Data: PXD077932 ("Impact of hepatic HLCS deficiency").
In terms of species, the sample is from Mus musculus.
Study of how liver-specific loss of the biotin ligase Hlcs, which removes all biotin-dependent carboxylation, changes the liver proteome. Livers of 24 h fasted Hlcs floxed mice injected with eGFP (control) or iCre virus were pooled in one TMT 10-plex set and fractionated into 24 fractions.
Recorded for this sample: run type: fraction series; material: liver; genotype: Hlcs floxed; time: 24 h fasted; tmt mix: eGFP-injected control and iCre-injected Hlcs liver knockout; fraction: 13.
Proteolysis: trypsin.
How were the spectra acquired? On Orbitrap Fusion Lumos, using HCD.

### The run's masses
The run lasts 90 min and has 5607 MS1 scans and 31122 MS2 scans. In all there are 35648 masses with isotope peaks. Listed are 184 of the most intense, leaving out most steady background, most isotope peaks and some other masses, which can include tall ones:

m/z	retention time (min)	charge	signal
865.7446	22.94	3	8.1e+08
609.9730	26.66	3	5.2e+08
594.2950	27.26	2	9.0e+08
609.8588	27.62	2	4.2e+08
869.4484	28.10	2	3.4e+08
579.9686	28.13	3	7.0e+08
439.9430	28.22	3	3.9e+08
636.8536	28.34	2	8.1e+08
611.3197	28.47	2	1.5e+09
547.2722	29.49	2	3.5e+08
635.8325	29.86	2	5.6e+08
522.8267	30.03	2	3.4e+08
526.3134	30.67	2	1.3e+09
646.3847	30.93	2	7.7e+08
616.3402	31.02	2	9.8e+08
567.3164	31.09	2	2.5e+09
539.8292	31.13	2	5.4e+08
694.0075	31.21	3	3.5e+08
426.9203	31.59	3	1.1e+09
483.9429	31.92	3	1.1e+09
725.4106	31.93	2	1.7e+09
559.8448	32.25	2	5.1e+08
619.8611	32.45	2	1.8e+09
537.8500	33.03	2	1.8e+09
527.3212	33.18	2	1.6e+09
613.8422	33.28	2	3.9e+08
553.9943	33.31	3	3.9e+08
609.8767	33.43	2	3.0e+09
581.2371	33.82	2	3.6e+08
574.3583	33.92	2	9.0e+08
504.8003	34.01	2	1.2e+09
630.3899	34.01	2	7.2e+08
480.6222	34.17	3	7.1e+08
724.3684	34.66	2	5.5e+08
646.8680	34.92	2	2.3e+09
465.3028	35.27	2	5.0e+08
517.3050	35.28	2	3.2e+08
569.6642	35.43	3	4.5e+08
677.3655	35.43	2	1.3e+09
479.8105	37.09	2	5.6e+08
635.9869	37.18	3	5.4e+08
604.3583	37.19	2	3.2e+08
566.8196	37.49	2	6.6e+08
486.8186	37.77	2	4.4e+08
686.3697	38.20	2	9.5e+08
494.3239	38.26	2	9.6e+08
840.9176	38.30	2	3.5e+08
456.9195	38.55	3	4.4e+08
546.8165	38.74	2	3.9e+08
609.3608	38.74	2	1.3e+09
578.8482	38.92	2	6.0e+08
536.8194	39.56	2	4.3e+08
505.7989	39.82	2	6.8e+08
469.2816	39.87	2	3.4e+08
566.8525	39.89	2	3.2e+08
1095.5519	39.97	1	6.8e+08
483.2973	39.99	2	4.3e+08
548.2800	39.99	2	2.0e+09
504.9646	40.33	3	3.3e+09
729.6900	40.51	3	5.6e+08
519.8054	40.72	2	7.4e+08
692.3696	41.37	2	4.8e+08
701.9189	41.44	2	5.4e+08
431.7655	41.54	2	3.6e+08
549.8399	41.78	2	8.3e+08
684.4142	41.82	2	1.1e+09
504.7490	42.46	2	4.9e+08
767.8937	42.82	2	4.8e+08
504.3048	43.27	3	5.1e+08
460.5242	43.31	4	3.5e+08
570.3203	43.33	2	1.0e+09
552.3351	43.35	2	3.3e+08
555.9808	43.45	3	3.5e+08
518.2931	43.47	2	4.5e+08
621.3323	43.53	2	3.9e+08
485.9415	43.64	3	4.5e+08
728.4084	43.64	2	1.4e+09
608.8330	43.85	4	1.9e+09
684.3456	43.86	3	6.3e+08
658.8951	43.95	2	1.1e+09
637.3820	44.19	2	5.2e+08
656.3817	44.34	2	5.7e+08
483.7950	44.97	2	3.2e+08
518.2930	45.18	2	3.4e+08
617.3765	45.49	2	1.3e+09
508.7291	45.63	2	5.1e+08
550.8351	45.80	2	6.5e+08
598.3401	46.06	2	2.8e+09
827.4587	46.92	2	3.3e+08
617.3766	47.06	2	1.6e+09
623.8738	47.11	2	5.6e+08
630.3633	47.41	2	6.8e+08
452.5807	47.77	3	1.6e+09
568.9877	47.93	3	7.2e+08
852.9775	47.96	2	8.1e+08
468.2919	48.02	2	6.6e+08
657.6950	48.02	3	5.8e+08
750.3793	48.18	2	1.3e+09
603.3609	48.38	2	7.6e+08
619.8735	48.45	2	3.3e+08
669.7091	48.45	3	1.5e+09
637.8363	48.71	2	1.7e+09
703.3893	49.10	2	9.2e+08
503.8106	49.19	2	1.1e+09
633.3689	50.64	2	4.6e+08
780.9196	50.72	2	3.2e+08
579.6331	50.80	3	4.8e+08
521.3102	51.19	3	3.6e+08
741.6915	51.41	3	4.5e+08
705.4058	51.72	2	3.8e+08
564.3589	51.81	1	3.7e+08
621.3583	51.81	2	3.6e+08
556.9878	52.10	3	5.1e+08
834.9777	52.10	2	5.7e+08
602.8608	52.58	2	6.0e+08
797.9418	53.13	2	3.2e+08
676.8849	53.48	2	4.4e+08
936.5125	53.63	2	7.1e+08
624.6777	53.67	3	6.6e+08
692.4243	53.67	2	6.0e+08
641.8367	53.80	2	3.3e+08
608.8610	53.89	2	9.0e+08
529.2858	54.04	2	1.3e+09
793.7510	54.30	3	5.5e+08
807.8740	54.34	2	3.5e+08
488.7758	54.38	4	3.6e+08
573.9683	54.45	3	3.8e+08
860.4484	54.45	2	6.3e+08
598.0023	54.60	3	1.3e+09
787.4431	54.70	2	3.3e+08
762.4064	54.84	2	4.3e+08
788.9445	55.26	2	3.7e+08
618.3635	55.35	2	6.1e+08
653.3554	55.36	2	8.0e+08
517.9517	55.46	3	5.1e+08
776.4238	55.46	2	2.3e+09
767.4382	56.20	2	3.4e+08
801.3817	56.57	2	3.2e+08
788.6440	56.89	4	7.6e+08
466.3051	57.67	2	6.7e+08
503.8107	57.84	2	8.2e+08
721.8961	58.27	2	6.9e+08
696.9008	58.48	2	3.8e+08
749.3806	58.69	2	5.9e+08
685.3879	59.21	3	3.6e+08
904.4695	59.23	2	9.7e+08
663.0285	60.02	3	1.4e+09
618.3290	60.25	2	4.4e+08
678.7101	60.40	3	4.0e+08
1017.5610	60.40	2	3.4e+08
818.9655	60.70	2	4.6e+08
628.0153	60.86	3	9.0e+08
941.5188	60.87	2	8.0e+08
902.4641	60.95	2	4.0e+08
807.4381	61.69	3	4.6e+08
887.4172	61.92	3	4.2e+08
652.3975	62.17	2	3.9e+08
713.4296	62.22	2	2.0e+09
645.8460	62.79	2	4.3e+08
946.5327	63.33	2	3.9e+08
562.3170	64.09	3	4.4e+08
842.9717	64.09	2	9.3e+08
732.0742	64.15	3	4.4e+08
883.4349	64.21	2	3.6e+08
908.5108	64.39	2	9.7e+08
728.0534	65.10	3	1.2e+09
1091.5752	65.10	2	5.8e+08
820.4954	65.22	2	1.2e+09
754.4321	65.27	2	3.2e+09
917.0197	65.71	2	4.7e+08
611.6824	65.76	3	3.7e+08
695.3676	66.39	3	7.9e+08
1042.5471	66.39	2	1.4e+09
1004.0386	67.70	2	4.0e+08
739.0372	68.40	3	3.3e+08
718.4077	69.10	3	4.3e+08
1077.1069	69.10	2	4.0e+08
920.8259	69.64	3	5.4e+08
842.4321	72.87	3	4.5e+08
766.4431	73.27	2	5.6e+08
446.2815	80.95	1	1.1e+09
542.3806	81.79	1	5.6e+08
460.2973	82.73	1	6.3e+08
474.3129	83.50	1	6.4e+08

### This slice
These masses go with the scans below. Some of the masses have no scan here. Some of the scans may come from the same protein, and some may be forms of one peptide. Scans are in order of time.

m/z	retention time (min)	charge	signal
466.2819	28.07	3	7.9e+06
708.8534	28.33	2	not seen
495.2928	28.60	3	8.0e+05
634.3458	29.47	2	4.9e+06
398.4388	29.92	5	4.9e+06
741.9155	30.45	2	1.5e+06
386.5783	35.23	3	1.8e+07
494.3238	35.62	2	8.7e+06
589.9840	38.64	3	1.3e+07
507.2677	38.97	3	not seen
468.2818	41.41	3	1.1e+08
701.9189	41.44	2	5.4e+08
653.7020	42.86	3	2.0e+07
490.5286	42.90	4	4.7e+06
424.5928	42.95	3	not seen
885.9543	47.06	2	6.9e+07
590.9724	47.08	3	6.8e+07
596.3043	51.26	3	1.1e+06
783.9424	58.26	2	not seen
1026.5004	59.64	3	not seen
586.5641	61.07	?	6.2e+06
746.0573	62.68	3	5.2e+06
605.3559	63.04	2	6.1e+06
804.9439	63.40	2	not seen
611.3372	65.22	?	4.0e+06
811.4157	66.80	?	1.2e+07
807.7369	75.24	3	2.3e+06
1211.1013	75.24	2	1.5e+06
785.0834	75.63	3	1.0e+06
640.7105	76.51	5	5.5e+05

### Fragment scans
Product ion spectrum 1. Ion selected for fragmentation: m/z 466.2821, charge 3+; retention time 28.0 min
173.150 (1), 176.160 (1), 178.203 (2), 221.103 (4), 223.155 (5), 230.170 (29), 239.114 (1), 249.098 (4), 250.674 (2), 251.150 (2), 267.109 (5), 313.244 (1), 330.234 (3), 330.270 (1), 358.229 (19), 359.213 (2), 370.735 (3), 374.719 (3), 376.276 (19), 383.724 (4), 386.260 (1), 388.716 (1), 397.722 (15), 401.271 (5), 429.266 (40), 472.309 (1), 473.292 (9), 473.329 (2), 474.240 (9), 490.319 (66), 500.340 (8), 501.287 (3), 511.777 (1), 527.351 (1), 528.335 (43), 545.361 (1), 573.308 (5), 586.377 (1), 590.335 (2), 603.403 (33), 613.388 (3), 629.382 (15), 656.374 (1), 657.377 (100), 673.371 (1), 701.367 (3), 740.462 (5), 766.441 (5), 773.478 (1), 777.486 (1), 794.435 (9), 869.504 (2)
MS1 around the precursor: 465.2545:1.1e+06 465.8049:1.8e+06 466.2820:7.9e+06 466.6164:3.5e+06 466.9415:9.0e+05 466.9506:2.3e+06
Fragment assignments: y1 (376.276), y2 (490.319), y3 (603.403), y4 (740.462), y4^2 (370.735), y5 (869.504), b1 (358.229), b2 (429.266), b3 (528.335), b4 (657.377), b5 (794.435), b5^2 (397.722), y2-H2O (472.309), y2-NH3 (473.292), y3-NH3 (586.377), b5-H2O^2 (388.716), a1 (330.234), a2 (401.271), a3 (500.340), a4 (629.382), a5 (766.441), HI-CO internal (223.155), EH-CO internal (239.114), EH-H2O internal (249.098), HI internal (251.150), EH internal (267.109), cleaved tag (230.170)
Suggested sequence: [+229.1629]-QAVEHINK[+229.1629] (confident, 99%)
Source protein: Alpha-enolase (Eno1, P17182)

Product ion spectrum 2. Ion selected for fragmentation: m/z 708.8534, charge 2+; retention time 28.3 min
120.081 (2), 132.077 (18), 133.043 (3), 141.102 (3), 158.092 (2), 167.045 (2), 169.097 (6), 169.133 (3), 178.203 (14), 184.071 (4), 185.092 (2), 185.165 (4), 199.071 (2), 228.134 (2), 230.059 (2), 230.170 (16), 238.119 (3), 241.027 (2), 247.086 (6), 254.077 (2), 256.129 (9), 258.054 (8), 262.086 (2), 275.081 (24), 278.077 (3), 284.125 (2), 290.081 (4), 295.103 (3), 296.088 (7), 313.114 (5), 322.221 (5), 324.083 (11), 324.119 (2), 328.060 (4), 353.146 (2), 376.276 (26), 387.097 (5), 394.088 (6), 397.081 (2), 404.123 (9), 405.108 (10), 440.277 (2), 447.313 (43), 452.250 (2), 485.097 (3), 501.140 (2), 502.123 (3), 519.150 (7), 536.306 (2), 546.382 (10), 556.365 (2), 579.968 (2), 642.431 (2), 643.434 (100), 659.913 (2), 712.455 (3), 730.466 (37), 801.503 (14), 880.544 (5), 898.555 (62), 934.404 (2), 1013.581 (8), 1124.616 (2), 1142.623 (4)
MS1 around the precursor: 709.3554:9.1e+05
Fragment assignments: y1 (376.276), y2 (447.313), y3 (546.382), y4 (643.434), y5 (730.466), y6 (801.503), y7 (898.555), y8 (1013.581), y9 (1142.623), b2 (275.081), b3 (404.123), b4 (519.150), y5-H2O (712.455), y7-H2O (880.544), y9-H2O (1124.616), b2-NH3 (258.054), b3-NH3 (387.097), b4-H2O (501.140), b4-NH3 (502.123), a2 (247.086), PA-CO internal (141.102), PA internal (169.097), SP internal (185.092), PAS-H2O internal (238.119), PAS internal (256.129), C[+57.0215]E-CO internal (262.086), DPA internal (284.125), C[+57.0215]E internal (290.081), C[+57.0215]ED internal (405.108), PASPV internal (452.250), C(cam) immonium (133.043), cleaved tag (230.170)
Suggested sequence: NC[+57.0215]EDPASPVAK[+229.1629] (confident, 99%)
Source protein: tRNA-specific adenosine deaminase 1 (Adat1, Q9JHI2)

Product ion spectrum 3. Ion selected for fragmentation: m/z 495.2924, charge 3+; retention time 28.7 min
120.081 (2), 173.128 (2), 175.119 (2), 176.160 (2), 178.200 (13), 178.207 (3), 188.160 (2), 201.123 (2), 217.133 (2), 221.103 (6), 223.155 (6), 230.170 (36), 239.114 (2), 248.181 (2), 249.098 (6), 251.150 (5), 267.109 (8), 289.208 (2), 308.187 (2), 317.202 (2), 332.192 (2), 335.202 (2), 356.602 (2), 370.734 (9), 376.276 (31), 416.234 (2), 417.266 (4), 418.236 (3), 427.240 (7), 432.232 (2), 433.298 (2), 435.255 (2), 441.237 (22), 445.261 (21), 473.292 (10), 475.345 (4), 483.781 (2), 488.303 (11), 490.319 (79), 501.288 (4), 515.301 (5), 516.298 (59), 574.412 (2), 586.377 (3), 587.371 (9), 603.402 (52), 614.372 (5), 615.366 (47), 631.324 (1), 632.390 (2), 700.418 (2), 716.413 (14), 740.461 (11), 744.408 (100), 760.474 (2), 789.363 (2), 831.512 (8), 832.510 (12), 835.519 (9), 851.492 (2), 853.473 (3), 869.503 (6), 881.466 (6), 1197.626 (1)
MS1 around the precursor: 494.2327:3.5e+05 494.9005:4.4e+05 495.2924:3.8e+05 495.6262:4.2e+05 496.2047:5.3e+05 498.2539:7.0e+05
Compared with scan 1, this peptide measures about 87.03 Da heavier. Recurring here: scan 1's y1, y2, y3, y4, y4^2 and y5. Moved by the same mass: scan 1's b1 to 445.261 (b2 here), b2 to 516.298 (b3 here), b3 to 615.366 (b4 here), b4 to 744.408 (b5 here), b5 to 881.466 (b6 here).
Fragment assignments: y1 (376.276), y2 (490.319), y3 (603.402), y4 (740.461), y4^2 (370.734), y5 (869.503), y5^2 (435.255), b1 (317.202), b2 (445.261), b3 (516.298), b4 (615.366), b5 (744.408), b6 (881.466), b6^2 (441.237), y2-NH3 (473.292), y3-NH3 (586.377), y5-H2O (851.492), b6-H2O^2 (432.232), a1 (289.208), a2 (417.266), a3 (488.303), a4 (587.371), a5 (716.413), a6 (853.473), HI-CO internal (223.155), EH-CO internal (239.114), EH-H2O internal (249.098), HI internal (251.150), EH internal (267.109), cleaved tag (230.170)
Suggested sequence: [+229.1629]-SQAVEHINK[+229.1629] (confident, 99%)
Source protein: Alpha-enolase (Eno1, P17182)

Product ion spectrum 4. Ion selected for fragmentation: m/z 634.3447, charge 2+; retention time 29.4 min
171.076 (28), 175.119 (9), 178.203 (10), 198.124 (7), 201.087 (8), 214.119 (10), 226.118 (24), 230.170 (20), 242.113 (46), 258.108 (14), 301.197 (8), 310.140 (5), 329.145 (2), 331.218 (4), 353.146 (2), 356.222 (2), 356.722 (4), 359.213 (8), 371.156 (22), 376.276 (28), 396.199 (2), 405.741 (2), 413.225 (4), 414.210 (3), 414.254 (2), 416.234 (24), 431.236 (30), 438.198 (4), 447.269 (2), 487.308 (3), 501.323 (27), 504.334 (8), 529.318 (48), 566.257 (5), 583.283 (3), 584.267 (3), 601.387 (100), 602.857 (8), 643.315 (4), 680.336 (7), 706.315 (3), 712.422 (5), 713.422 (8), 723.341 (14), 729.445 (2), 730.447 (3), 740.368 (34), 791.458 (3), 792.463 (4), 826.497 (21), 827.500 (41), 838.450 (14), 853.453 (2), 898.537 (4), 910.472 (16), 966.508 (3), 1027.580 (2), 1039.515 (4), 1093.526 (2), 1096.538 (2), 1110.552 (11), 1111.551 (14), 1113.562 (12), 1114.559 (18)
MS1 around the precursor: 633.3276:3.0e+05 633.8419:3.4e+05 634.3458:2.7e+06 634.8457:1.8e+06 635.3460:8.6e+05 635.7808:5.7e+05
Fragment assignments: y1 (376.276), y2 (504.334), y3 (601.387), y4 (729.445), y5 (826.497), b2 (171.076), b3 (242.113), b4 (371.156), y2-NH3 (487.308), y4-NH3 (712.422), b4-H2O (353.146), a3 (214.119), GAE internal (258.108), GAEA internal (329.145), cleaved tag (230.170)
Suggested sequence: [+42.0106]-AGAEAPQPQK[+229.1629] (confident, 99%)
Source protein: tRNA (guanine-N(7)-)-methyltransferase (Mettl1, Q9Z120)

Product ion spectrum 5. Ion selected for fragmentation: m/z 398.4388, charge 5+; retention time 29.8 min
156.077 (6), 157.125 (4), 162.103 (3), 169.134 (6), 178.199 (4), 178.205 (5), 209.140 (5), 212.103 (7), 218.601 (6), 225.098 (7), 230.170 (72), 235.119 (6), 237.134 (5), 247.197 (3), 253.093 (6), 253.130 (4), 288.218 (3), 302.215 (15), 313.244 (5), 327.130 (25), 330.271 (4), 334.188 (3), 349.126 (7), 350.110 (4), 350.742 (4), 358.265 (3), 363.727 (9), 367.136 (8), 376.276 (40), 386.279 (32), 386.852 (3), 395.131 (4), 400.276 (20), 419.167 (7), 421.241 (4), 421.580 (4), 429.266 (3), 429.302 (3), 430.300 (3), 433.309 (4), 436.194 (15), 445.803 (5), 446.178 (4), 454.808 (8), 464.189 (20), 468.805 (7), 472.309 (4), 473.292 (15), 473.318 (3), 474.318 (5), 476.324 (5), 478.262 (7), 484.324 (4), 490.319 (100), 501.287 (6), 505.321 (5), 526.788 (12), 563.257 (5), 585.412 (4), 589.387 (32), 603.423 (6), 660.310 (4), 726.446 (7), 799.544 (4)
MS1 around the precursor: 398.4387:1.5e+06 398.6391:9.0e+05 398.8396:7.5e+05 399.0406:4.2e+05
Fragment assignments: y1 (376.276), y2 (490.319), y3 (589.387), y4 (726.446), y4^2 (363.727), y5^2 (421.241), y6^2 (478.262), y7^2 (526.788), b2^2 (350.742), b3 (799.544), b3^2 (400.276), b4^2 (468.805), b7^3 (421.580), y1-H2O (358.265), y2-H2O (472.309), y2-NH3 (473.292), VH-CO internal (209.140), PN internal (212.103), DH-CO internal (225.098), HP internal (235.119), VH internal (237.134), DH internal (253.093), PND internal (327.130), VHP internal (334.188), NDH internal (367.136), HPND internal (464.189), PNDHV internal (563.257), cleaved tag (230.170)
Suggested sequence: [+229.1629]-K[+229.1629]P[+15.9949]VHPNDHVNK[+229.1629] (probable, 90%)
Source protein: Fumarate hydratase, mitochondrial (Fh, P97807)

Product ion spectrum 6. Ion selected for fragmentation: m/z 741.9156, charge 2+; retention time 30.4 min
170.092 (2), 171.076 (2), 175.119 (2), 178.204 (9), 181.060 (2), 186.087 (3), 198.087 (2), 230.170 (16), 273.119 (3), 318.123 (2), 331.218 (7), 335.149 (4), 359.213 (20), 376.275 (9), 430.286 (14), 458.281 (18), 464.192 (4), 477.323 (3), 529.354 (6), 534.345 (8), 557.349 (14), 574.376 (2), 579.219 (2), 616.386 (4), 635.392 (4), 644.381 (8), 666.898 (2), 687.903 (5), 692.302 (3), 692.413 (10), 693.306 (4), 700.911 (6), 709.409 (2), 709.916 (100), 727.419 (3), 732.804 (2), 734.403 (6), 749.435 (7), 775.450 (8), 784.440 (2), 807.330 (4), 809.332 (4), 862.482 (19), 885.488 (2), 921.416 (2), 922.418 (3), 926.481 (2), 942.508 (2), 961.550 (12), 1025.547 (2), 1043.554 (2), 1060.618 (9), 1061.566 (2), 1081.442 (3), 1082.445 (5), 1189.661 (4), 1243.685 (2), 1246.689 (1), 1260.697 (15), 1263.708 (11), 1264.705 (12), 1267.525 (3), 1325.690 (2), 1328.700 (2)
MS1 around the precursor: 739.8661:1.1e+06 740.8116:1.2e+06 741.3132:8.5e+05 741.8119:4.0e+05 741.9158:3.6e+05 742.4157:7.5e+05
Fragment assignments: y1 (376.275), y2 (477.323), y3 (534.345), y4 (635.392), y5 (692.413), y7 (926.481), y8 (1025.547), b1 (359.213), b2 (458.281), b3 (557.349), b4 (644.381), y6-CH4SO (775.450), y7-CH4SO (862.482), y8-CH4SO (961.550), y9-CH4SO (1060.618), b5-CH4SO (727.419), b6-CH4SO (784.440), b7-CH4SO (885.488), b8-CH4SO (942.508), b9-CH4SO (1043.554), a1 (331.218), a2 (430.286), a3 (529.354), a4 (616.386), prec-CH4SO^2 (709.916), cleaved tag (230.170)
Suggested sequence: [+229.1629]-EVVSM[+15.9949]GTGTK[+229.1629] (confident, 99%)
Source protein: tRNA-specific adenosine deaminase 1 (Adat1, Q9JHI2)

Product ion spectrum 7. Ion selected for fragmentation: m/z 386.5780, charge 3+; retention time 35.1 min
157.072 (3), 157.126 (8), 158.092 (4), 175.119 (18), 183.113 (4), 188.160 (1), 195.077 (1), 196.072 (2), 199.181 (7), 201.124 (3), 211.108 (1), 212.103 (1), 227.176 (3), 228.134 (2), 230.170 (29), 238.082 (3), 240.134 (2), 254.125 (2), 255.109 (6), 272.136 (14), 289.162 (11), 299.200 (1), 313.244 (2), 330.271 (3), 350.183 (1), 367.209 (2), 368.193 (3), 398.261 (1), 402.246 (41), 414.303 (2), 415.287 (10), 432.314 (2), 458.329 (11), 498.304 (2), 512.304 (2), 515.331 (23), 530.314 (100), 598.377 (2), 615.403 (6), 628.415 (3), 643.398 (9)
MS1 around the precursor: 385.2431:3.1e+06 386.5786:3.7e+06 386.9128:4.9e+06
Fragment assignments: y1 (175.119), y2 (289.162), y3 (402.246), y4 (515.331), y5 (628.415), b2 (415.287), b3 (530.314), b4 (643.398), y1-NH3 (158.092), y2-NH3 (272.136), y4-NH3 (498.304), b2-NH3 (398.261), b3-H2O (512.304), a1 (330.271), a4 (615.403), LL-CO internal (199.181), LL internal (227.176), LN internal (228.134), cleaved tag (230.170)
Suggested sequence: K[+229.1629]GDLLLNR (likely, 80%) / [+229.1629]-KGDLLLNR (unlikely, 15%)
Source protein: 26S proteasome non-ATPase regulatory subunit 6 (Psmd6, Q99JI4)

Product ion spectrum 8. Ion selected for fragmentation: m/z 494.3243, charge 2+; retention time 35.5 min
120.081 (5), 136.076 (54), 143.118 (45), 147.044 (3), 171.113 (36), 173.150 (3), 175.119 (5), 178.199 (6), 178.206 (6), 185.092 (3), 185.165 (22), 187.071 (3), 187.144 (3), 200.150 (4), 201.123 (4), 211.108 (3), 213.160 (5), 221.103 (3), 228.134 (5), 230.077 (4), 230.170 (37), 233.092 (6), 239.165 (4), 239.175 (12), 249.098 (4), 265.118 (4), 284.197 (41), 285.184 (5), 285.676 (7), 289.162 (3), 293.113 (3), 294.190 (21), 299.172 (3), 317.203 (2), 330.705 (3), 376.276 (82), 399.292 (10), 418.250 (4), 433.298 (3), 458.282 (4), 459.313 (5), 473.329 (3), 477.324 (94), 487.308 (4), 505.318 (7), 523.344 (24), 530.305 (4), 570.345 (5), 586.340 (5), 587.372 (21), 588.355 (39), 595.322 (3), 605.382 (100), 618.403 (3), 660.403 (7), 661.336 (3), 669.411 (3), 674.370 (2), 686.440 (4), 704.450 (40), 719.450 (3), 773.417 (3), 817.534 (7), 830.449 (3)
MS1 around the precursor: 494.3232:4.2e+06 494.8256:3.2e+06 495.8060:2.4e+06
Fragment assignments: y1 (376.276), y2 (477.324), y3 (605.382), y4 (704.450), y5 (817.534), b2 (171.113), b3 (284.197), y2-H2O (459.313), y3-H2O (587.372), y3-NH3 (588.355), y4-H2O (686.440), a2 (143.118), LV-CO internal (185.165), LV internal (213.160), VQ internal (228.134), cleaved tag (230.170)
Suggested sequence: GILVQTK[+229.1629] (confident, 98%)
Source protein: Histone H1.2 (H1-2, P15864)

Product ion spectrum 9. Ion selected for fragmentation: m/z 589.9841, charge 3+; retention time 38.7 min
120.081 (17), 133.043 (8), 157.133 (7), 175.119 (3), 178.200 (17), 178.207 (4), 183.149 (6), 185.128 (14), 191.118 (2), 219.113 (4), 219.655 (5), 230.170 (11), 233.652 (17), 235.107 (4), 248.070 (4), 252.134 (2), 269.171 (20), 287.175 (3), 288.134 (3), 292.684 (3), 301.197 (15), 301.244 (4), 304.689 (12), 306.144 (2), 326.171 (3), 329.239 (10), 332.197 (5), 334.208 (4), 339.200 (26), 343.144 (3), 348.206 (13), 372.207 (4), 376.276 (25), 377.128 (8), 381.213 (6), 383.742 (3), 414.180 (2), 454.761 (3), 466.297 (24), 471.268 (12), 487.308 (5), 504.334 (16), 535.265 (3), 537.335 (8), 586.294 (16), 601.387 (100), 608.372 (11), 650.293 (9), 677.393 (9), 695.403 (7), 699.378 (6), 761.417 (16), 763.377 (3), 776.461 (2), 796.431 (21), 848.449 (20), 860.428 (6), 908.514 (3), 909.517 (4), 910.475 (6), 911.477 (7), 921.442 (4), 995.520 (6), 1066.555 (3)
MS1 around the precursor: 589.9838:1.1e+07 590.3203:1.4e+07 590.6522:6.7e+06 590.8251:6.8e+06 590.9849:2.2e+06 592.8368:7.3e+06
Fragment assignments: y1 (175.119), y4 (535.265), y5 (650.293), y6 (763.377), y7 (860.428), b1 (329.239), b2 (466.297), b2^2 (233.652), b3 (537.335), b3^2 (269.171), b4 (608.372), b4^2 (304.689), b5 (695.403), b5^2 (348.206), b7 (908.514), b7^2 (454.761), y4-CH4SO (471.268), y5-CH4SO (586.294), y6-CH4SO (699.378), y7-CH4SO (796.431), y8-CH4SO (910.475), b5-H2O (677.393), b5-H2O^2 (339.200), b6-H2O (776.461), a1 (301.244), PID internal (326.171), cleaved tag (230.170), y8-CH4SO M+1 (911.477)
Suggested sequence: [+229.1629]-VHAASVNPIDVNM[+15.9949]R (confident, 99%)
Source protein: NAD(P)H oxidoreductase RTN4IP1, mitochondrial (Rtn4ip1, Q924D0)

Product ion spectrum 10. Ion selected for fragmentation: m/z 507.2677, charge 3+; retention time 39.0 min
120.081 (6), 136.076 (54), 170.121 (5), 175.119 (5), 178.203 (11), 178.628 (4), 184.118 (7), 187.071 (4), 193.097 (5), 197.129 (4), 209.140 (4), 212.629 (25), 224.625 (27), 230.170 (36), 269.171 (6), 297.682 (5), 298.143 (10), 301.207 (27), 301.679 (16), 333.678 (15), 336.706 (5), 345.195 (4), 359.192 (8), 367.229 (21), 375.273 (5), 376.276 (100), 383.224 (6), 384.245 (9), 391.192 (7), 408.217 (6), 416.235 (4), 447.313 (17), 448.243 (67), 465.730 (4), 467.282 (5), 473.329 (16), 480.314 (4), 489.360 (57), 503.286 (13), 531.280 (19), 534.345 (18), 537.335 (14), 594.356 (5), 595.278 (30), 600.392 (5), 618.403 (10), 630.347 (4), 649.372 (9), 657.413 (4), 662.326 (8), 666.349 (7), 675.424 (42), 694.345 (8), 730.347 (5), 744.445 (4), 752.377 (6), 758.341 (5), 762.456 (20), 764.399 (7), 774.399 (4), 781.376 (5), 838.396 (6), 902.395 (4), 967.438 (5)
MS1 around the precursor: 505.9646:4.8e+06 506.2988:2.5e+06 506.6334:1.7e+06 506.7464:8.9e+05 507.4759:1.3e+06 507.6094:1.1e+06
Fragment assignments: y1 (376.276), y2 (489.360), y3 (618.403), y4 (675.424), y5 (762.456), b1 (301.207), b3 (595.278), b4 (758.341), b6 (902.395), y3-H2O (600.392), y4-H2O (657.413), y5-H2O (744.445), a4 (730.347), GE internal (187.071), Y immonium (136.076), cleaved tag (230.170)
Suggested sequence: [+229.1629]-AMM[+31.9898]YSGELK[+229.1629] (possible, 40%) / [+229.1629]-AM[+31.9898]MYSGELK[+229.1629] (unlikely, 30%) / [+229.1629]-SMM[+15.9949]YSGELK[+229.1629] (unlikely, 15%)
Source protein: Inosine-5'-monophosphate dehydrogenase 2 (Impdh2, P24547), if the peptide is right

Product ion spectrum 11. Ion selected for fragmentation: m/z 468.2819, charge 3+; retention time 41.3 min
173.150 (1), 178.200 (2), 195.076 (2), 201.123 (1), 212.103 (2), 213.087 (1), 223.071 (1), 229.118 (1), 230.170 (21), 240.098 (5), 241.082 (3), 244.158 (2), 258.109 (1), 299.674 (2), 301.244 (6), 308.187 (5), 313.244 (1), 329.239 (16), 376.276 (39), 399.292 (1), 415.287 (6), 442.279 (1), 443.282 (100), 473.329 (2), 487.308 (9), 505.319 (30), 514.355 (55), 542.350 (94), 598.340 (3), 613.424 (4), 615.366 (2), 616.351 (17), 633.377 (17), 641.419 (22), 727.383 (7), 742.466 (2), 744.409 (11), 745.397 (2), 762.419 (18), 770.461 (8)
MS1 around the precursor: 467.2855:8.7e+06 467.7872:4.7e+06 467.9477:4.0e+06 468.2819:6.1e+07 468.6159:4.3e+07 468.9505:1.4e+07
Fragment assignments: y1 (376.276), y2 (505.319), y3 (633.377), y4 (762.419), b1 (329.239), b2 (443.282), b3 (542.350), b4 (641.419), b5 (770.461), y2-H2O (487.308), y2-H2O^2 (244.158), y3-H2O (615.366), y3-NH3 (616.351), y3-H2O^2 (308.187), y4-H2O (744.409), y4-NH3 (745.397), a1 (301.244), a2 (415.287), a3 (514.355), a4 (613.424), a5 (742.466), VE-CO internal (201.123), VE internal (229.118), EQ-H2O internal (240.098), EQ internal (258.109), cleaved tag (230.170)
Suggested sequence: [+229.1629]-VNVVEQEK[+229.1629] (confident, 99%)
Source protein: Alpha-enolase (Eno1, P17182)

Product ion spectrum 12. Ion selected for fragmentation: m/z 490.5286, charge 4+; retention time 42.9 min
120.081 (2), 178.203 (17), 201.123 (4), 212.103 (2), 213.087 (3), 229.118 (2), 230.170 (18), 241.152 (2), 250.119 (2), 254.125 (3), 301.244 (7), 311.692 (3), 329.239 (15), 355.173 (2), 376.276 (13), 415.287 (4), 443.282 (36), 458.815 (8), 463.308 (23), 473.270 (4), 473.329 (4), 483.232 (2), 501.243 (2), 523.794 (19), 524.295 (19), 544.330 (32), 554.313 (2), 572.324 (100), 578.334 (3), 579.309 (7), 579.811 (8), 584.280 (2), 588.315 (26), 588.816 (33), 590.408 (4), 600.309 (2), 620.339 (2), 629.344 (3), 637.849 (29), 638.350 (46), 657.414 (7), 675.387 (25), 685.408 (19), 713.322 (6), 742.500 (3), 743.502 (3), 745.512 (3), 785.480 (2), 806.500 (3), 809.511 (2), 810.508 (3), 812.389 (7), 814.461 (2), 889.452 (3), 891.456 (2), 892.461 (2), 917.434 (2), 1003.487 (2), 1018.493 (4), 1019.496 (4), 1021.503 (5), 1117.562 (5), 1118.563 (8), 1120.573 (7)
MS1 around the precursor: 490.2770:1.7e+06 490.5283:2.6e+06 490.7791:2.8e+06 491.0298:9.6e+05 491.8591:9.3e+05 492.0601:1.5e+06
Fragment assignments: y1 (376.276), y2 (463.308), y3 (578.334), y4 (675.387), y6^2 (473.270), y7^2 (523.794), y8^2 (588.315), y9^2 (637.849), b1 (329.239), b2 (443.282), b3 (572.324), b4 (685.408), y5-NH3 (814.461), y8-H2O^2 (579.309), b3-H2O (554.313), a1 (301.244), a2 (415.287), a3 (544.330), a4 (657.414), VE-CO internal (201.123), PD internal (213.087), VE internal (229.118), NRPD internal (483.232), ETNR internal (501.243), cleaved tag (230.170), y7^2 M+1 (524.295), y8-H2O^2 M+1 (579.811), y8^2 M+1 (588.816)
Suggested sequence: [+229.1629]-VNEIVETNRPDSK[+229.1629] (confident, 99%)
Source protein: 26S proteasome non-ATPase regulatory subunit 6 (Psmd6, Q99JI4)

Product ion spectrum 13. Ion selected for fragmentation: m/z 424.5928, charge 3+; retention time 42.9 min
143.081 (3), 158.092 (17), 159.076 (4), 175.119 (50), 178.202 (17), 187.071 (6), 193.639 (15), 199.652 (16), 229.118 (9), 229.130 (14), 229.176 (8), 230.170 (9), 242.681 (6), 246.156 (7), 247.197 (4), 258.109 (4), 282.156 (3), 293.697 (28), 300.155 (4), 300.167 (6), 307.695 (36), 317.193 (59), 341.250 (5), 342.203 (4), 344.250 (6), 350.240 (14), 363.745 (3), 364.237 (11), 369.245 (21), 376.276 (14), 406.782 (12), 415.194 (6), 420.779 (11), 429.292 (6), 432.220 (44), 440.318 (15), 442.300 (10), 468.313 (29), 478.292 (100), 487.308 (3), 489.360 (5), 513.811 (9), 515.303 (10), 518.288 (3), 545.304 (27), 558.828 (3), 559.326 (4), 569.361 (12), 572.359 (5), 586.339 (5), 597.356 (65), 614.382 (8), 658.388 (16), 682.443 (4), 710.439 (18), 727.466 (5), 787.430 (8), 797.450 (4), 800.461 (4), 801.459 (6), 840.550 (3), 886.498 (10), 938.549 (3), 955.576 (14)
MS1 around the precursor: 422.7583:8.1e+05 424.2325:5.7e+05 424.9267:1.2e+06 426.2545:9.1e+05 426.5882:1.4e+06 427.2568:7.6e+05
Fragment assignments: y1 (175.119), y2 (246.156), y3 (317.193), y4 (432.220), y5 (545.304), y6 (658.388), y7 (787.430), y8 (886.498), b1^2 (193.639), b3 (614.382), b3^2 (307.695), b4 (727.466), b4^2 (364.237), b5 (840.550), b5^2 (420.779), b6 (955.576), b6^2 (478.292), b7^2 (513.811), y1-NH3 (158.092), y2-NH3 (229.130), y3-NH3 (300.167), y4-NH3 (415.194), b2-NH3 (468.313), b3-NH3 (597.356), b4-NH3 (710.439), b6-NH3 (938.549), AA internal (143.081), DA-CO internal (159.076), DA internal (187.071), VE internal (229.118), DAA internal (258.109), LDA internal (300.155), VEL internal (342.203), cleaved tag (230.170)
Suggested sequence: [+229.1629]-RVELLDAAR (confident, 99%)
Source protein: N-acylglucosamine 2-epimerase (Renbp, P82343)

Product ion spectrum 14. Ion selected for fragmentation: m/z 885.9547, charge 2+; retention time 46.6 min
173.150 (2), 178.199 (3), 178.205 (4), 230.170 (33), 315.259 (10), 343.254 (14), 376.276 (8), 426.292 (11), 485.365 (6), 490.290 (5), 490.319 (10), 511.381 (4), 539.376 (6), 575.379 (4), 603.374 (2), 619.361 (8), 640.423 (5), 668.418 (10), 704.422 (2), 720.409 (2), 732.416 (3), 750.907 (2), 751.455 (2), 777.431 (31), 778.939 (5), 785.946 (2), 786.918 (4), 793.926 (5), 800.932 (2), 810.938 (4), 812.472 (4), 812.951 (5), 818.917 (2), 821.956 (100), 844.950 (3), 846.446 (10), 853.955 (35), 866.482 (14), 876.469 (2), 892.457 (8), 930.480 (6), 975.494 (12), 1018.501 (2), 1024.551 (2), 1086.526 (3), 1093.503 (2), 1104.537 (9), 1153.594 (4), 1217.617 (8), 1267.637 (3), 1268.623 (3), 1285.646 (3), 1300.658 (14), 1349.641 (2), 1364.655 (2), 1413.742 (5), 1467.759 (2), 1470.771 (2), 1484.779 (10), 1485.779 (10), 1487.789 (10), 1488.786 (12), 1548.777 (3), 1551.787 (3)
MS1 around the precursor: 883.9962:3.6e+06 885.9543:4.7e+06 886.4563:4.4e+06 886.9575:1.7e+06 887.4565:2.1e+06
Fragment assignments: y1 (376.276), y2 (490.319), y3 (619.361), y4 (720.409), y5 (777.431), y6 (892.457), b1 (343.254), b2 (490.290), b3 (603.374), b4 (732.416), y7-CH4SO (975.494), y8-CH4SO (1104.537), y9-CH4SO (1217.617), y10-CH4SO (1364.655), b2-CH4SO (426.292), b3-CH4SO (539.376), b4-CH4SO (668.418), b6-CH4SO (930.480), a1 (315.259), a3 (575.379), a4 (704.422), prec-CH4SO^2 (853.955), cleaved tag (230.170)
Suggested sequence: [+229.1629]-LM[+15.9949]IEM[+15.9949]DGTENK[+229.1629] (confident, 99%)
Source protein: Alpha-enolase (Eno1, P17182)

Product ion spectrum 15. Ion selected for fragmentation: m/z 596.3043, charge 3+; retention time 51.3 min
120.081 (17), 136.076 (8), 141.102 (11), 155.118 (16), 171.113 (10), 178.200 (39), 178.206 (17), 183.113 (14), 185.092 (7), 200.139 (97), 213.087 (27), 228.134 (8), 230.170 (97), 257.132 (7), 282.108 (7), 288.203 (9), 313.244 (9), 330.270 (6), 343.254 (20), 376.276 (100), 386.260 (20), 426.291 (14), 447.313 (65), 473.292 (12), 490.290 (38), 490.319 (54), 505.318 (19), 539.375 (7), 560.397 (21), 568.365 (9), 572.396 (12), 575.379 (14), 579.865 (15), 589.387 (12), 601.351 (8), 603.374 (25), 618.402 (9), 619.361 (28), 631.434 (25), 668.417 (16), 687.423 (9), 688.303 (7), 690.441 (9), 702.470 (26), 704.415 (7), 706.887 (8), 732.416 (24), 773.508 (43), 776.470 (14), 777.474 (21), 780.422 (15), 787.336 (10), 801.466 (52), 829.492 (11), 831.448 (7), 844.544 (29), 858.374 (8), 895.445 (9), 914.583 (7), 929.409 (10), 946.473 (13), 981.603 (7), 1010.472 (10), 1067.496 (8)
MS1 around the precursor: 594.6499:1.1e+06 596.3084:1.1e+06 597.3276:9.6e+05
Compared with scan 14, the neutral mass is about 16.00 Da heavier. Shared peaks include scan 14's b1, b2, b3, b4, y1, y2 and y3.
Fragment assignments: y1 (376.276), y2 (490.319), y3 (619.361), b1 (343.254), b2 (490.290), b3 (603.374), b4 (732.416), b5 (895.445), b6 (1010.472), b7 (1067.496), y2-NH3 (473.292), y3-H2O (601.351), b2-CH4SO (426.291), b3-CH4SO (539.375), b4-CH4SO (668.417), b5-CH4SO (831.448), b6-CH4SO (946.473), a3 (575.379), cleaved tag (230.170)
Suggested sequence: [+229.1629]-LM[+15.9949]IEM[+31.9898]DGTENK[+229.1629] (probable, 90%)
Source protein: Alpha-enolase (Eno1, P17182)

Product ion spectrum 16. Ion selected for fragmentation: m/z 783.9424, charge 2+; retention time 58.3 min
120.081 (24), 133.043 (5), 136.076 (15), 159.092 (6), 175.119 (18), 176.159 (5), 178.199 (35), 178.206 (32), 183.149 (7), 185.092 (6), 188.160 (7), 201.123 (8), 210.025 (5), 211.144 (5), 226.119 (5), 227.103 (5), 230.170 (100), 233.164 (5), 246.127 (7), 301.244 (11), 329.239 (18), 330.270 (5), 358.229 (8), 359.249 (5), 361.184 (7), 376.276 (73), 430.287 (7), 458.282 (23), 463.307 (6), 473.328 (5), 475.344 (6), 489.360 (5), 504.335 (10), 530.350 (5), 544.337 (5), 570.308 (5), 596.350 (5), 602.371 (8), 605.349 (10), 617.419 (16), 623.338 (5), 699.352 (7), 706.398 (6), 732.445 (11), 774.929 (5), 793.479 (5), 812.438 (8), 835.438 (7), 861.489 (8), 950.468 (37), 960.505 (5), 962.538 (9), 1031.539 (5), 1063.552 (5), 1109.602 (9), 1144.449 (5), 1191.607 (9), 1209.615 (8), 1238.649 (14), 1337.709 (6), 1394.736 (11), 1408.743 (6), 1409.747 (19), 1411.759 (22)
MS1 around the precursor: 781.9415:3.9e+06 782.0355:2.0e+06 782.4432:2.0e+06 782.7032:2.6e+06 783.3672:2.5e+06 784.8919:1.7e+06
Fragment assignments: y1 (376.276), y2 (504.335), y3 (617.419), y4 (732.445), y5 (861.489), y6 (962.538), y7 (1109.602), y8 (1238.649), b1 (329.239), b2 (458.282), b3 (605.349), b4 (706.398), b5 (835.438), b6 (950.468), b7 (1063.552), b8 (1191.607), y1-NH3 (359.249), a1 (301.244), a2 (430.287), F immonium (120.081), cleaved tag (230.170)
Suggested sequence: [+229.1629]-VEFTEDLQK[+229.1629] (confident, 99%)
Source protein: Unconventional prefoldin RPB5 interactor (Uri1, Q3TLD5)

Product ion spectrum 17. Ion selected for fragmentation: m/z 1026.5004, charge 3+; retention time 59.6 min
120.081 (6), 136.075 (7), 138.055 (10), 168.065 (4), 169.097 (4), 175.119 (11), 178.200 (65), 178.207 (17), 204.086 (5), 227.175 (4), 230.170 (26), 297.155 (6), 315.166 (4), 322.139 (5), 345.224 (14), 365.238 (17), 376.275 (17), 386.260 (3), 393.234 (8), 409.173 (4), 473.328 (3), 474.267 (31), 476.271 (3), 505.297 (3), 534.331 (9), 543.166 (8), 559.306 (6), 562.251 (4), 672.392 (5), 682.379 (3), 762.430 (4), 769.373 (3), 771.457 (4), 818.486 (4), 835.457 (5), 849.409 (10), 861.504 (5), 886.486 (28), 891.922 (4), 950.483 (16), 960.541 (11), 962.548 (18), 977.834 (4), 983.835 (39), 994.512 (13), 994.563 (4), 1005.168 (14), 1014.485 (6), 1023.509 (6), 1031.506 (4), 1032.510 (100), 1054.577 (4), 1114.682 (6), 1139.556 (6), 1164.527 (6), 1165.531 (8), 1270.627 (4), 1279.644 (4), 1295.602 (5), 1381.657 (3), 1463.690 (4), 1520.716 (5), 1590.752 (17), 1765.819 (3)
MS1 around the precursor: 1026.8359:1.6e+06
Fragment assignments: y1 (175.119), y3 (345.224), y4 (474.267), y7 (849.409), y14^2 (769.373), y17^2 (891.922), y20^2 (1032.510), y22^2 (1139.556), b1 (393.234), b6 (1014.485), y11-NH3 (1295.602), y13-NH3 (1463.690), y14-NH3 (1520.716), y15-H2O (1590.752), y17-NH3 (1765.819), y20-H2O^2 (1023.509), b2-CH4SO (476.271), b5-CH4SO (835.457), b6-CH4SO (950.483), a1 (365.238), prec-CH4SO^3 (1005.168), AGPA internal (297.155), Y immonium (136.075), cleaved tag (230.170)
Suggested sequence: [+229.1629]-YM[+15.9949]M[+15.9949]IVDPAISSAGPAGSYRPYDEGLR (probable, 90%)
Source protein: Lysosomal alpha-glucosidase (Gaa, P70699)

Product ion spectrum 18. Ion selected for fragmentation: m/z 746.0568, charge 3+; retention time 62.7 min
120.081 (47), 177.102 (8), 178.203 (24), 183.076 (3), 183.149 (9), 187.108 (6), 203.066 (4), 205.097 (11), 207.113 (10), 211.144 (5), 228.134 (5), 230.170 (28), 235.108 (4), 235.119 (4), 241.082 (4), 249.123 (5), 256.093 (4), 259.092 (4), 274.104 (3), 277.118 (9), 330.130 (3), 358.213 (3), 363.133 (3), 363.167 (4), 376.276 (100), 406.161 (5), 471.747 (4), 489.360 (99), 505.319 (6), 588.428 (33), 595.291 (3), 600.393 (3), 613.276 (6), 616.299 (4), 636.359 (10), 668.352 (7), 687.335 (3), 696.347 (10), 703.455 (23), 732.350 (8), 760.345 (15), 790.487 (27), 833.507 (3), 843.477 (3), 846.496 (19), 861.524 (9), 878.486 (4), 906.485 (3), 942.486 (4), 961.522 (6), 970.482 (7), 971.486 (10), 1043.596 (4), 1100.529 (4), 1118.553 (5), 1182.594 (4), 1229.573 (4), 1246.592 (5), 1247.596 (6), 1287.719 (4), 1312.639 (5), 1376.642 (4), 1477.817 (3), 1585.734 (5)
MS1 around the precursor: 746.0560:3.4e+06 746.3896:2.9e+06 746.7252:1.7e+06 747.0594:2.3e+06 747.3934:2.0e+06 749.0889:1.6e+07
Fragment assignments: y1 (376.276), y2 (489.360), y3 (588.428), y4 (703.455), y5 (790.487), y6 (861.524), b2 (235.108), b3 (363.167), b6 (760.345), b8 (970.482), b10 (1246.592), b6-CH4SO (696.347), b8-CH4SO (906.485), b9-NH3 (1100.529), b10-CH4SO (1182.594), b10-NH3 (1229.573), a2 (207.113), a6 (732.350), a8 (942.486), PI-CO internal (183.149), SD internal (203.066), PI internal (211.144), HP internal (235.119), EE-H2O internal (241.082), FE-CO internal (249.123), ASD-H2O internal (256.093), EE internal (259.092), ASD internal (274.104), FE internal (277.118), EEA internal (330.130), PIF internal (358.213), SQM[+15.9949] internal (363.133), FEE internal (406.161), PIFEE internal (616.299), PIFEEA internal (687.335), F immonium (120.081), cleaved tag (230.170), b10 M+1 (1247.596)
Suggested sequence: FSQM[+15.9949]LHPIFEEASDVIK[+229.1629] (probable, 95%)
Source protein: Endoplasmic reticulum resident protein 44 (Erp44, Q9D1Q6)

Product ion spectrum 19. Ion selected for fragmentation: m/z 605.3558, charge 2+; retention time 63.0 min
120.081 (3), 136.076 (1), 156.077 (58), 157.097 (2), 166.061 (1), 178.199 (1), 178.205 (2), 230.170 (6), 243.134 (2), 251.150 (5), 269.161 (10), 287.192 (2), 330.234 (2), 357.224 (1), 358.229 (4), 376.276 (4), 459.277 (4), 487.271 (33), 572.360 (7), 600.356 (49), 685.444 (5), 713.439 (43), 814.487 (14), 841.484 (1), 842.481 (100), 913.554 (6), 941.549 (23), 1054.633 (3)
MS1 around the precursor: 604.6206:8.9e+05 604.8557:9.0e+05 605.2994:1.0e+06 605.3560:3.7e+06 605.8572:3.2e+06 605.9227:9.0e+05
Fragment assignments: y1 (156.077), y2 (269.161), b1 (287.192), b2 (358.229), b3 (487.271), b4 (600.356), b5 (713.439), b6 (842.481), b7 (941.549), b8 (1054.633), y2-H2O (251.150), a2 (330.234), a3 (459.277), a4 (572.360), a5 (685.444), a6 (814.487), a7 (913.554), EI internal (243.134), cleaved tag (230.170)
Suggested sequence: [+229.1629]-GAEILEVLH (confident, 99%)
Source protein: 26S proteasome non-ATPase regulatory subunit 6 (Psmd6, Q99JI4)

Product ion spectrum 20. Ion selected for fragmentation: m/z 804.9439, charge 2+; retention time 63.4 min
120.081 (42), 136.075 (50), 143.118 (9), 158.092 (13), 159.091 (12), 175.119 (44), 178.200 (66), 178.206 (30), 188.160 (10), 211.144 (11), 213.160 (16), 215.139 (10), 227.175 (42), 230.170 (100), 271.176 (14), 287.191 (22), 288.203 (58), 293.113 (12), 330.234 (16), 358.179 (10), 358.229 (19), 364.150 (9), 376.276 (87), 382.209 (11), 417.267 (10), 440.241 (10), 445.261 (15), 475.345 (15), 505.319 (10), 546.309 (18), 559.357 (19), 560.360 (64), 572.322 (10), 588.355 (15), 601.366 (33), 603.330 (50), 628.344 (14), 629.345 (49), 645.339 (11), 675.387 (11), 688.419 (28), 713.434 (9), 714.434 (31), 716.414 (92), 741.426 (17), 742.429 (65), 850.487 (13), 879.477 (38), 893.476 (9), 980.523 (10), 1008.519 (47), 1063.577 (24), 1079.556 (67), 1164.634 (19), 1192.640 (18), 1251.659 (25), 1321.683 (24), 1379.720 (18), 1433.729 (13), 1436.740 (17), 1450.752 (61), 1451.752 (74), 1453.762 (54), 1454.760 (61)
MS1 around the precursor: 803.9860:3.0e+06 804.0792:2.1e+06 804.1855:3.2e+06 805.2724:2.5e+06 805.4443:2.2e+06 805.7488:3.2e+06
Fragment assignments: y1 (175.119), y2 (288.203), y5 (601.366), y7 (893.476), y9 (1063.577), y10 (1164.634), y11 (1251.659), b1 (287.191), b2 (358.229), b3 (445.261), b4 (546.309), b5 (603.330), b6 (716.414), b7 (879.477), b8 (1008.519), b9 (1079.556), b10 (1192.640), b11 (1321.683), y1-NH3 (158.092), y2-NH3 (271.176), a2 (330.234), a3 (417.267), a6 (688.419), a8 (980.523), YEA internal (364.150), Y immonium (136.075), cleaved tag (230.170)
Suggested sequence: [+229.1629]-GASTGIYEALELR (confident, 99%)
Source protein: Alpha-enolase (Eno1, P17182) (or a close relative)

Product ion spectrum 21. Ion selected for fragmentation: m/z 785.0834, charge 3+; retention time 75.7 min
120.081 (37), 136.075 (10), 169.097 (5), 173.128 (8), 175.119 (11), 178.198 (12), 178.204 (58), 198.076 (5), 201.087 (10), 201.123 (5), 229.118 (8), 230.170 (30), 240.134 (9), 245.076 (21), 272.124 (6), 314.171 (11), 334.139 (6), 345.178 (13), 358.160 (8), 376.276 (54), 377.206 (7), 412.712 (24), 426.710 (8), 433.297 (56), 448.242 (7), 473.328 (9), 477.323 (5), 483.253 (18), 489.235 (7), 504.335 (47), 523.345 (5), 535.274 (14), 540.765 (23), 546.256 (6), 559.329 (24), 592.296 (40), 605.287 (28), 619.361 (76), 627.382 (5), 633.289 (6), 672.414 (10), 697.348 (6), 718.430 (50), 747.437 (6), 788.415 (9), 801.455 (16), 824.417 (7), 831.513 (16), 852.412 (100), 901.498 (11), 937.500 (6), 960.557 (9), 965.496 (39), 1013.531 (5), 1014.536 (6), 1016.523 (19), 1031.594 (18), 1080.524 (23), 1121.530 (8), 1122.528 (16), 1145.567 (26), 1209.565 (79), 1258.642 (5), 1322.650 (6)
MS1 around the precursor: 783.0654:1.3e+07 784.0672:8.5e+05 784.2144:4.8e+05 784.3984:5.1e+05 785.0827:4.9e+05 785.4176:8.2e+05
Fragment assignments: y1 (376.276), y2 (433.297), y3 (504.335), y4 (619.361), y5 (718.430), y6 (831.513), y7 (960.557), y8 (1031.594), b1 (377.206), b2 (448.242), b3 (535.274), b4 (592.296), b6 (852.412), b7 (965.496), b8 (1080.524), b9 (1209.565), b10 (1322.650), b6-CH4SO (788.415), b7-CH4SO (901.498), b8-CH4SO (1016.523), b9-CH4SO (1145.567), a6 (824.417), a7 (937.500), AE internal (201.087), LD-CO internal (201.123), LD internal (229.118), DE internal (245.076), EIA internal (314.171), LDE internal (358.160), PYLD internal (489.235), Y immonium (136.075), cleaved tag (230.170)
Suggested sequence: [+229.1629]-M[+15.9949]ASGPYLDEIAELVDAGK[+229.1629] (confident, 99%)
Source protein: NAD(P)H oxidoreductase RTN4IP1, mitochondrial (Rtn4ip1, Q924D0)

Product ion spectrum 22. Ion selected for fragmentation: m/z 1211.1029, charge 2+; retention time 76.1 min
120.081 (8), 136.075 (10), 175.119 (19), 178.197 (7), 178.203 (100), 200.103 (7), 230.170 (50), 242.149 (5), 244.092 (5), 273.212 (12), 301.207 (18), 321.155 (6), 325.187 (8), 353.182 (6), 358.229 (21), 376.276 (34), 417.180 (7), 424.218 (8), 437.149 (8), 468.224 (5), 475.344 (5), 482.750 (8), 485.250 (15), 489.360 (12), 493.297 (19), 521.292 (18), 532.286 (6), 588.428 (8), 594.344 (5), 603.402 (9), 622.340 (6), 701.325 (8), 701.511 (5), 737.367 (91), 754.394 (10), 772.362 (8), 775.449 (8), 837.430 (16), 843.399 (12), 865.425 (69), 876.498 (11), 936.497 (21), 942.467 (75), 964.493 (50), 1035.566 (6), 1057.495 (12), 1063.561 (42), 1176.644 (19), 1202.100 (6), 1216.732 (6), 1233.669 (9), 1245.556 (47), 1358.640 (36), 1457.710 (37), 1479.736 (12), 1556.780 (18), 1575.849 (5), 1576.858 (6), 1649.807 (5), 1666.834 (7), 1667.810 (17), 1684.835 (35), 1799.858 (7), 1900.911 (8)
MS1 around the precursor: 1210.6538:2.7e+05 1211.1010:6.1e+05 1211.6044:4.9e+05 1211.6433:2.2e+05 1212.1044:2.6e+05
Fragment assignments: y1 (175.119), y3 (485.250), y5 (701.325), y6 (772.362), y7 (843.399), y8 (942.467), y9 (1057.495), y11 (1245.556), y12 (1358.640), y13 (1457.710), y14 (1556.780), y15 (1684.835), y16 (1799.858), y17 (1900.911), b1 (301.207), b2 (358.229), b3 (521.292), b4 (622.340), b5 (737.367), b6 (865.425), b7 (964.493), b8 (1063.561), b9 (1176.644), b10 (1233.669), b12 (1479.736), y2-NH3 (321.155), y3-NH3 (468.224), y15-H2O (1666.834), y15-NH3 (1667.810), a1 (273.212), a3 (493.297), a4 (594.344), a6 (837.430), a7 (936.497), a8 (1035.566), prec-H2O^2 (1202.100), VAA internal (242.149), DQ internal (244.092), IGMD internal (417.180), F immonium (120.081), Y immonium (136.075), cleaved tag (230.170)
Suggested sequence: [+229.1629]-AGYTDQVVIGMDVAASEFYR (confident, 99%)
Source protein: Alpha-enolase (Eno1, P17182)

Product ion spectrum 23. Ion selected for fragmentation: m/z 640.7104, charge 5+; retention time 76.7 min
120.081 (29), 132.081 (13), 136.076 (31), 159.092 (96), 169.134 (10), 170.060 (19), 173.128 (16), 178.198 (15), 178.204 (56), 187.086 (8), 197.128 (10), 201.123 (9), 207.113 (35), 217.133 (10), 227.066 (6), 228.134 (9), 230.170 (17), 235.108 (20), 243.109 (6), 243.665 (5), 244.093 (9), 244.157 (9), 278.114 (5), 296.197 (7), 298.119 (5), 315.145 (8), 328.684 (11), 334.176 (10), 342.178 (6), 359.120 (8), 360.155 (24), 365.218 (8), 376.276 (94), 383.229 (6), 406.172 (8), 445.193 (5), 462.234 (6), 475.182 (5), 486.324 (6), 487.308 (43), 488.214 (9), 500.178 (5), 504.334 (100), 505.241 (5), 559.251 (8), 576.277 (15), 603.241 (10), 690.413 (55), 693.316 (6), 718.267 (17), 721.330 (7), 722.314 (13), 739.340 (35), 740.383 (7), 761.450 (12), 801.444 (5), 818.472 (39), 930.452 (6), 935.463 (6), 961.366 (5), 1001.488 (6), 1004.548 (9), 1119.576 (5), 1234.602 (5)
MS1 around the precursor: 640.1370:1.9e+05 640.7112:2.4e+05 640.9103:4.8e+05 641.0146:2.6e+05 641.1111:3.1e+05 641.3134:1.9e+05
Fragment assignments: y1 (376.276), y2 (504.334), y3 (690.413), y4 (761.450), y5 (818.472), y6 (1004.548), y7 (1119.576), y8 (1234.602), b2 (235.108), b3 (334.176), b4 (462.234), b5 (576.277), b6 (739.340), b8 (935.463), y2-H2O (486.324), y2-NH3 (487.308), y2-NH3^2 (244.157), y5-NH3 (801.444), b5-NH3 (559.251), b6-H2O (721.330), b6-NH3 (722.314), a2 (207.113), PV-CO internal (169.134), SI-CO internal (173.128), PV internal (197.128), SI internal (201.123), VQ internal (228.134), QN internal (243.109), DQ internal (244.093), NY internal (278.114), PVV internal (296.197), WQ internal (315.145), VQN internal (342.178), DQD internal (359.120), DPF internal (360.155), PVVS internal (383.229), QNY internal (406.172), SIED internal (445.193), DPFD internal (475.182), PFDQ internal (488.214), VQNY internal (505.241), PFDQD internal (603.241), PFDQDD internal (718.267), F immonium (120.081), Y immonium (136.076), W immonium (159.092), cleaved tag (230.170)
Suggested sequence: SFVQNYPVVSIEDPFDQDDWGAWQK[+229.1629] (confident, 99%)
Source protein: Alpha-enolase (Eno1, P17182)

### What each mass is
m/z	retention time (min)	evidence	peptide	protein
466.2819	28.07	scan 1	[+229.1629]-QAVEHINK[+229.1629]	Eno1
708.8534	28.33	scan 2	NC[+57.0215]EDPASPVAK[+229.1629]	Adat1
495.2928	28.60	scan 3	[+229.1629]-SQAVEHINK[+229.1629]	Eno1
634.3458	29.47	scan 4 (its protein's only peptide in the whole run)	[+42.0106]-AGAEAPQPQK[+229.1629]	Mettl1 (rests on one peptide)
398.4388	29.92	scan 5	[+229.1629]-K[+229.1629]P[+15.9949]VHPNDHVNK[+229.1629]	Fh
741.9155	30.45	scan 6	[+229.1629]-EVVSM[+15.9949]GTGTK[+229.1629]	Adat1
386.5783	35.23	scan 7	K[+229.1629]GDLLLNR (site uncertain)	Psmd6
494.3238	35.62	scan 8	GILVQTK[+229.1629]	H1-2
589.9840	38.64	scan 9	[+229.1629]-VHAASVNPIDVNM[+15.9949]R	Rtn4ip1
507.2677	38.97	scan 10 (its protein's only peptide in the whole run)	[+229.1629]-AMM[+31.9898]YSGELK[+229.1629] (only a guess)	Impdh2, if the peptide is right (rests on one peptide)
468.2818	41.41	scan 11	[+229.1629]-VNVVEQEK[+229.1629]	Eno1
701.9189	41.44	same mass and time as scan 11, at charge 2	[+229.1629]-VNVVEQEK[+229.1629]	Eno1
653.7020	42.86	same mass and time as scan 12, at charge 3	[+229.1629]-VNEIVETNRPDSK[+229.1629]	Psmd6
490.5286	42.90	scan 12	[+229.1629]-VNEIVETNRPDSK[+229.1629]	Psmd6
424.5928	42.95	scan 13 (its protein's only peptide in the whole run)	[+229.1629]-RVELLDAAR	Renbp (rests on one peptide)
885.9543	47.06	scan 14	[+229.1629]-LM[+15.9949]IEM[+15.9949]DGTENK[+229.1629]	Eno1
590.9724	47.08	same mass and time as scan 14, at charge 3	[+229.1629]-LM[+15.9949]IEM[+15.9949]DGTENK[+229.1629]	Eno1
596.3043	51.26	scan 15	[+229.1629]-LM[+15.9949]IEM[+31.9898]DGTENK[+229.1629]	Eno1
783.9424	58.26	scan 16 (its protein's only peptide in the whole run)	[+229.1629]-VEFTEDLQK[+229.1629]	Uri1 (rests on one peptide)
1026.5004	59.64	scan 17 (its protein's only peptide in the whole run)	[+229.1629]-YM[+15.9949]M[+15.9949]IVDPAISSAGPAGSYRPYDEGLR	Gaa (rests on one peptide)
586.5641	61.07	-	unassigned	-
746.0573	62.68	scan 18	FSQM[+15.9949]LHPIFEEASDVIK[+229.1629]	Erp44
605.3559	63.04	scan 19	[+229.1629]-GAEILEVLH	Psmd6
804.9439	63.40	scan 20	[+229.1629]-GASTGIYEALELR	Eno1 (or a close relative)
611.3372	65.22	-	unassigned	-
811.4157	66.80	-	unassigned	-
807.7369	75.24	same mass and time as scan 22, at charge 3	[+229.1629]-AGYTDQVVIGMDVAASEFYR	Eno1
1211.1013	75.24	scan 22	[+229.1629]-AGYTDQVVIGMDVAASEFYR	Eno1
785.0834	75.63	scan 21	[+229.1629]-M[+15.9949]ASGPYLDEIAELVDAGK[+229.1629]	Rtn4ip1
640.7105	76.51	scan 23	SFVQNYPVVSIEDPFDQDDWGAWQK[+229.1629]	Eno1

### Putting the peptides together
- Scans 1, 3, 11, 14, 15, 20, 22 and 23: 7 peptides of Alpha-enolase (Eno1, P17182). These scans cover residues 38-50, 63-71, 82-89, 93-103, 234-253 and 282-306 of its 434 residues. 1 of the peptides could also come from a close relative.
- Scans 2 and 6: 2 peptides of tRNA-specific adenosine deaminase 1 (Adat1, Q9JHI2). These scans cover residues 60-69 and 185-195 of its 499 residues.
- Scans 7, 12 and 19: 3 peptides of 26S proteasome non-ATPase regulatory subunit 6 (Psmd6, Q99JI4). These scans cover residues 243-251, 350-362 and 372-379 of its 389 residues.
- Scans 9 and 21: 2 peptides of NAD(P)H oxidoreductase RTN4IP1, mitochondrial (Rtn4ip1, Q924D0). These scans cover residues 78-91 and 344-361 of its 396 residues.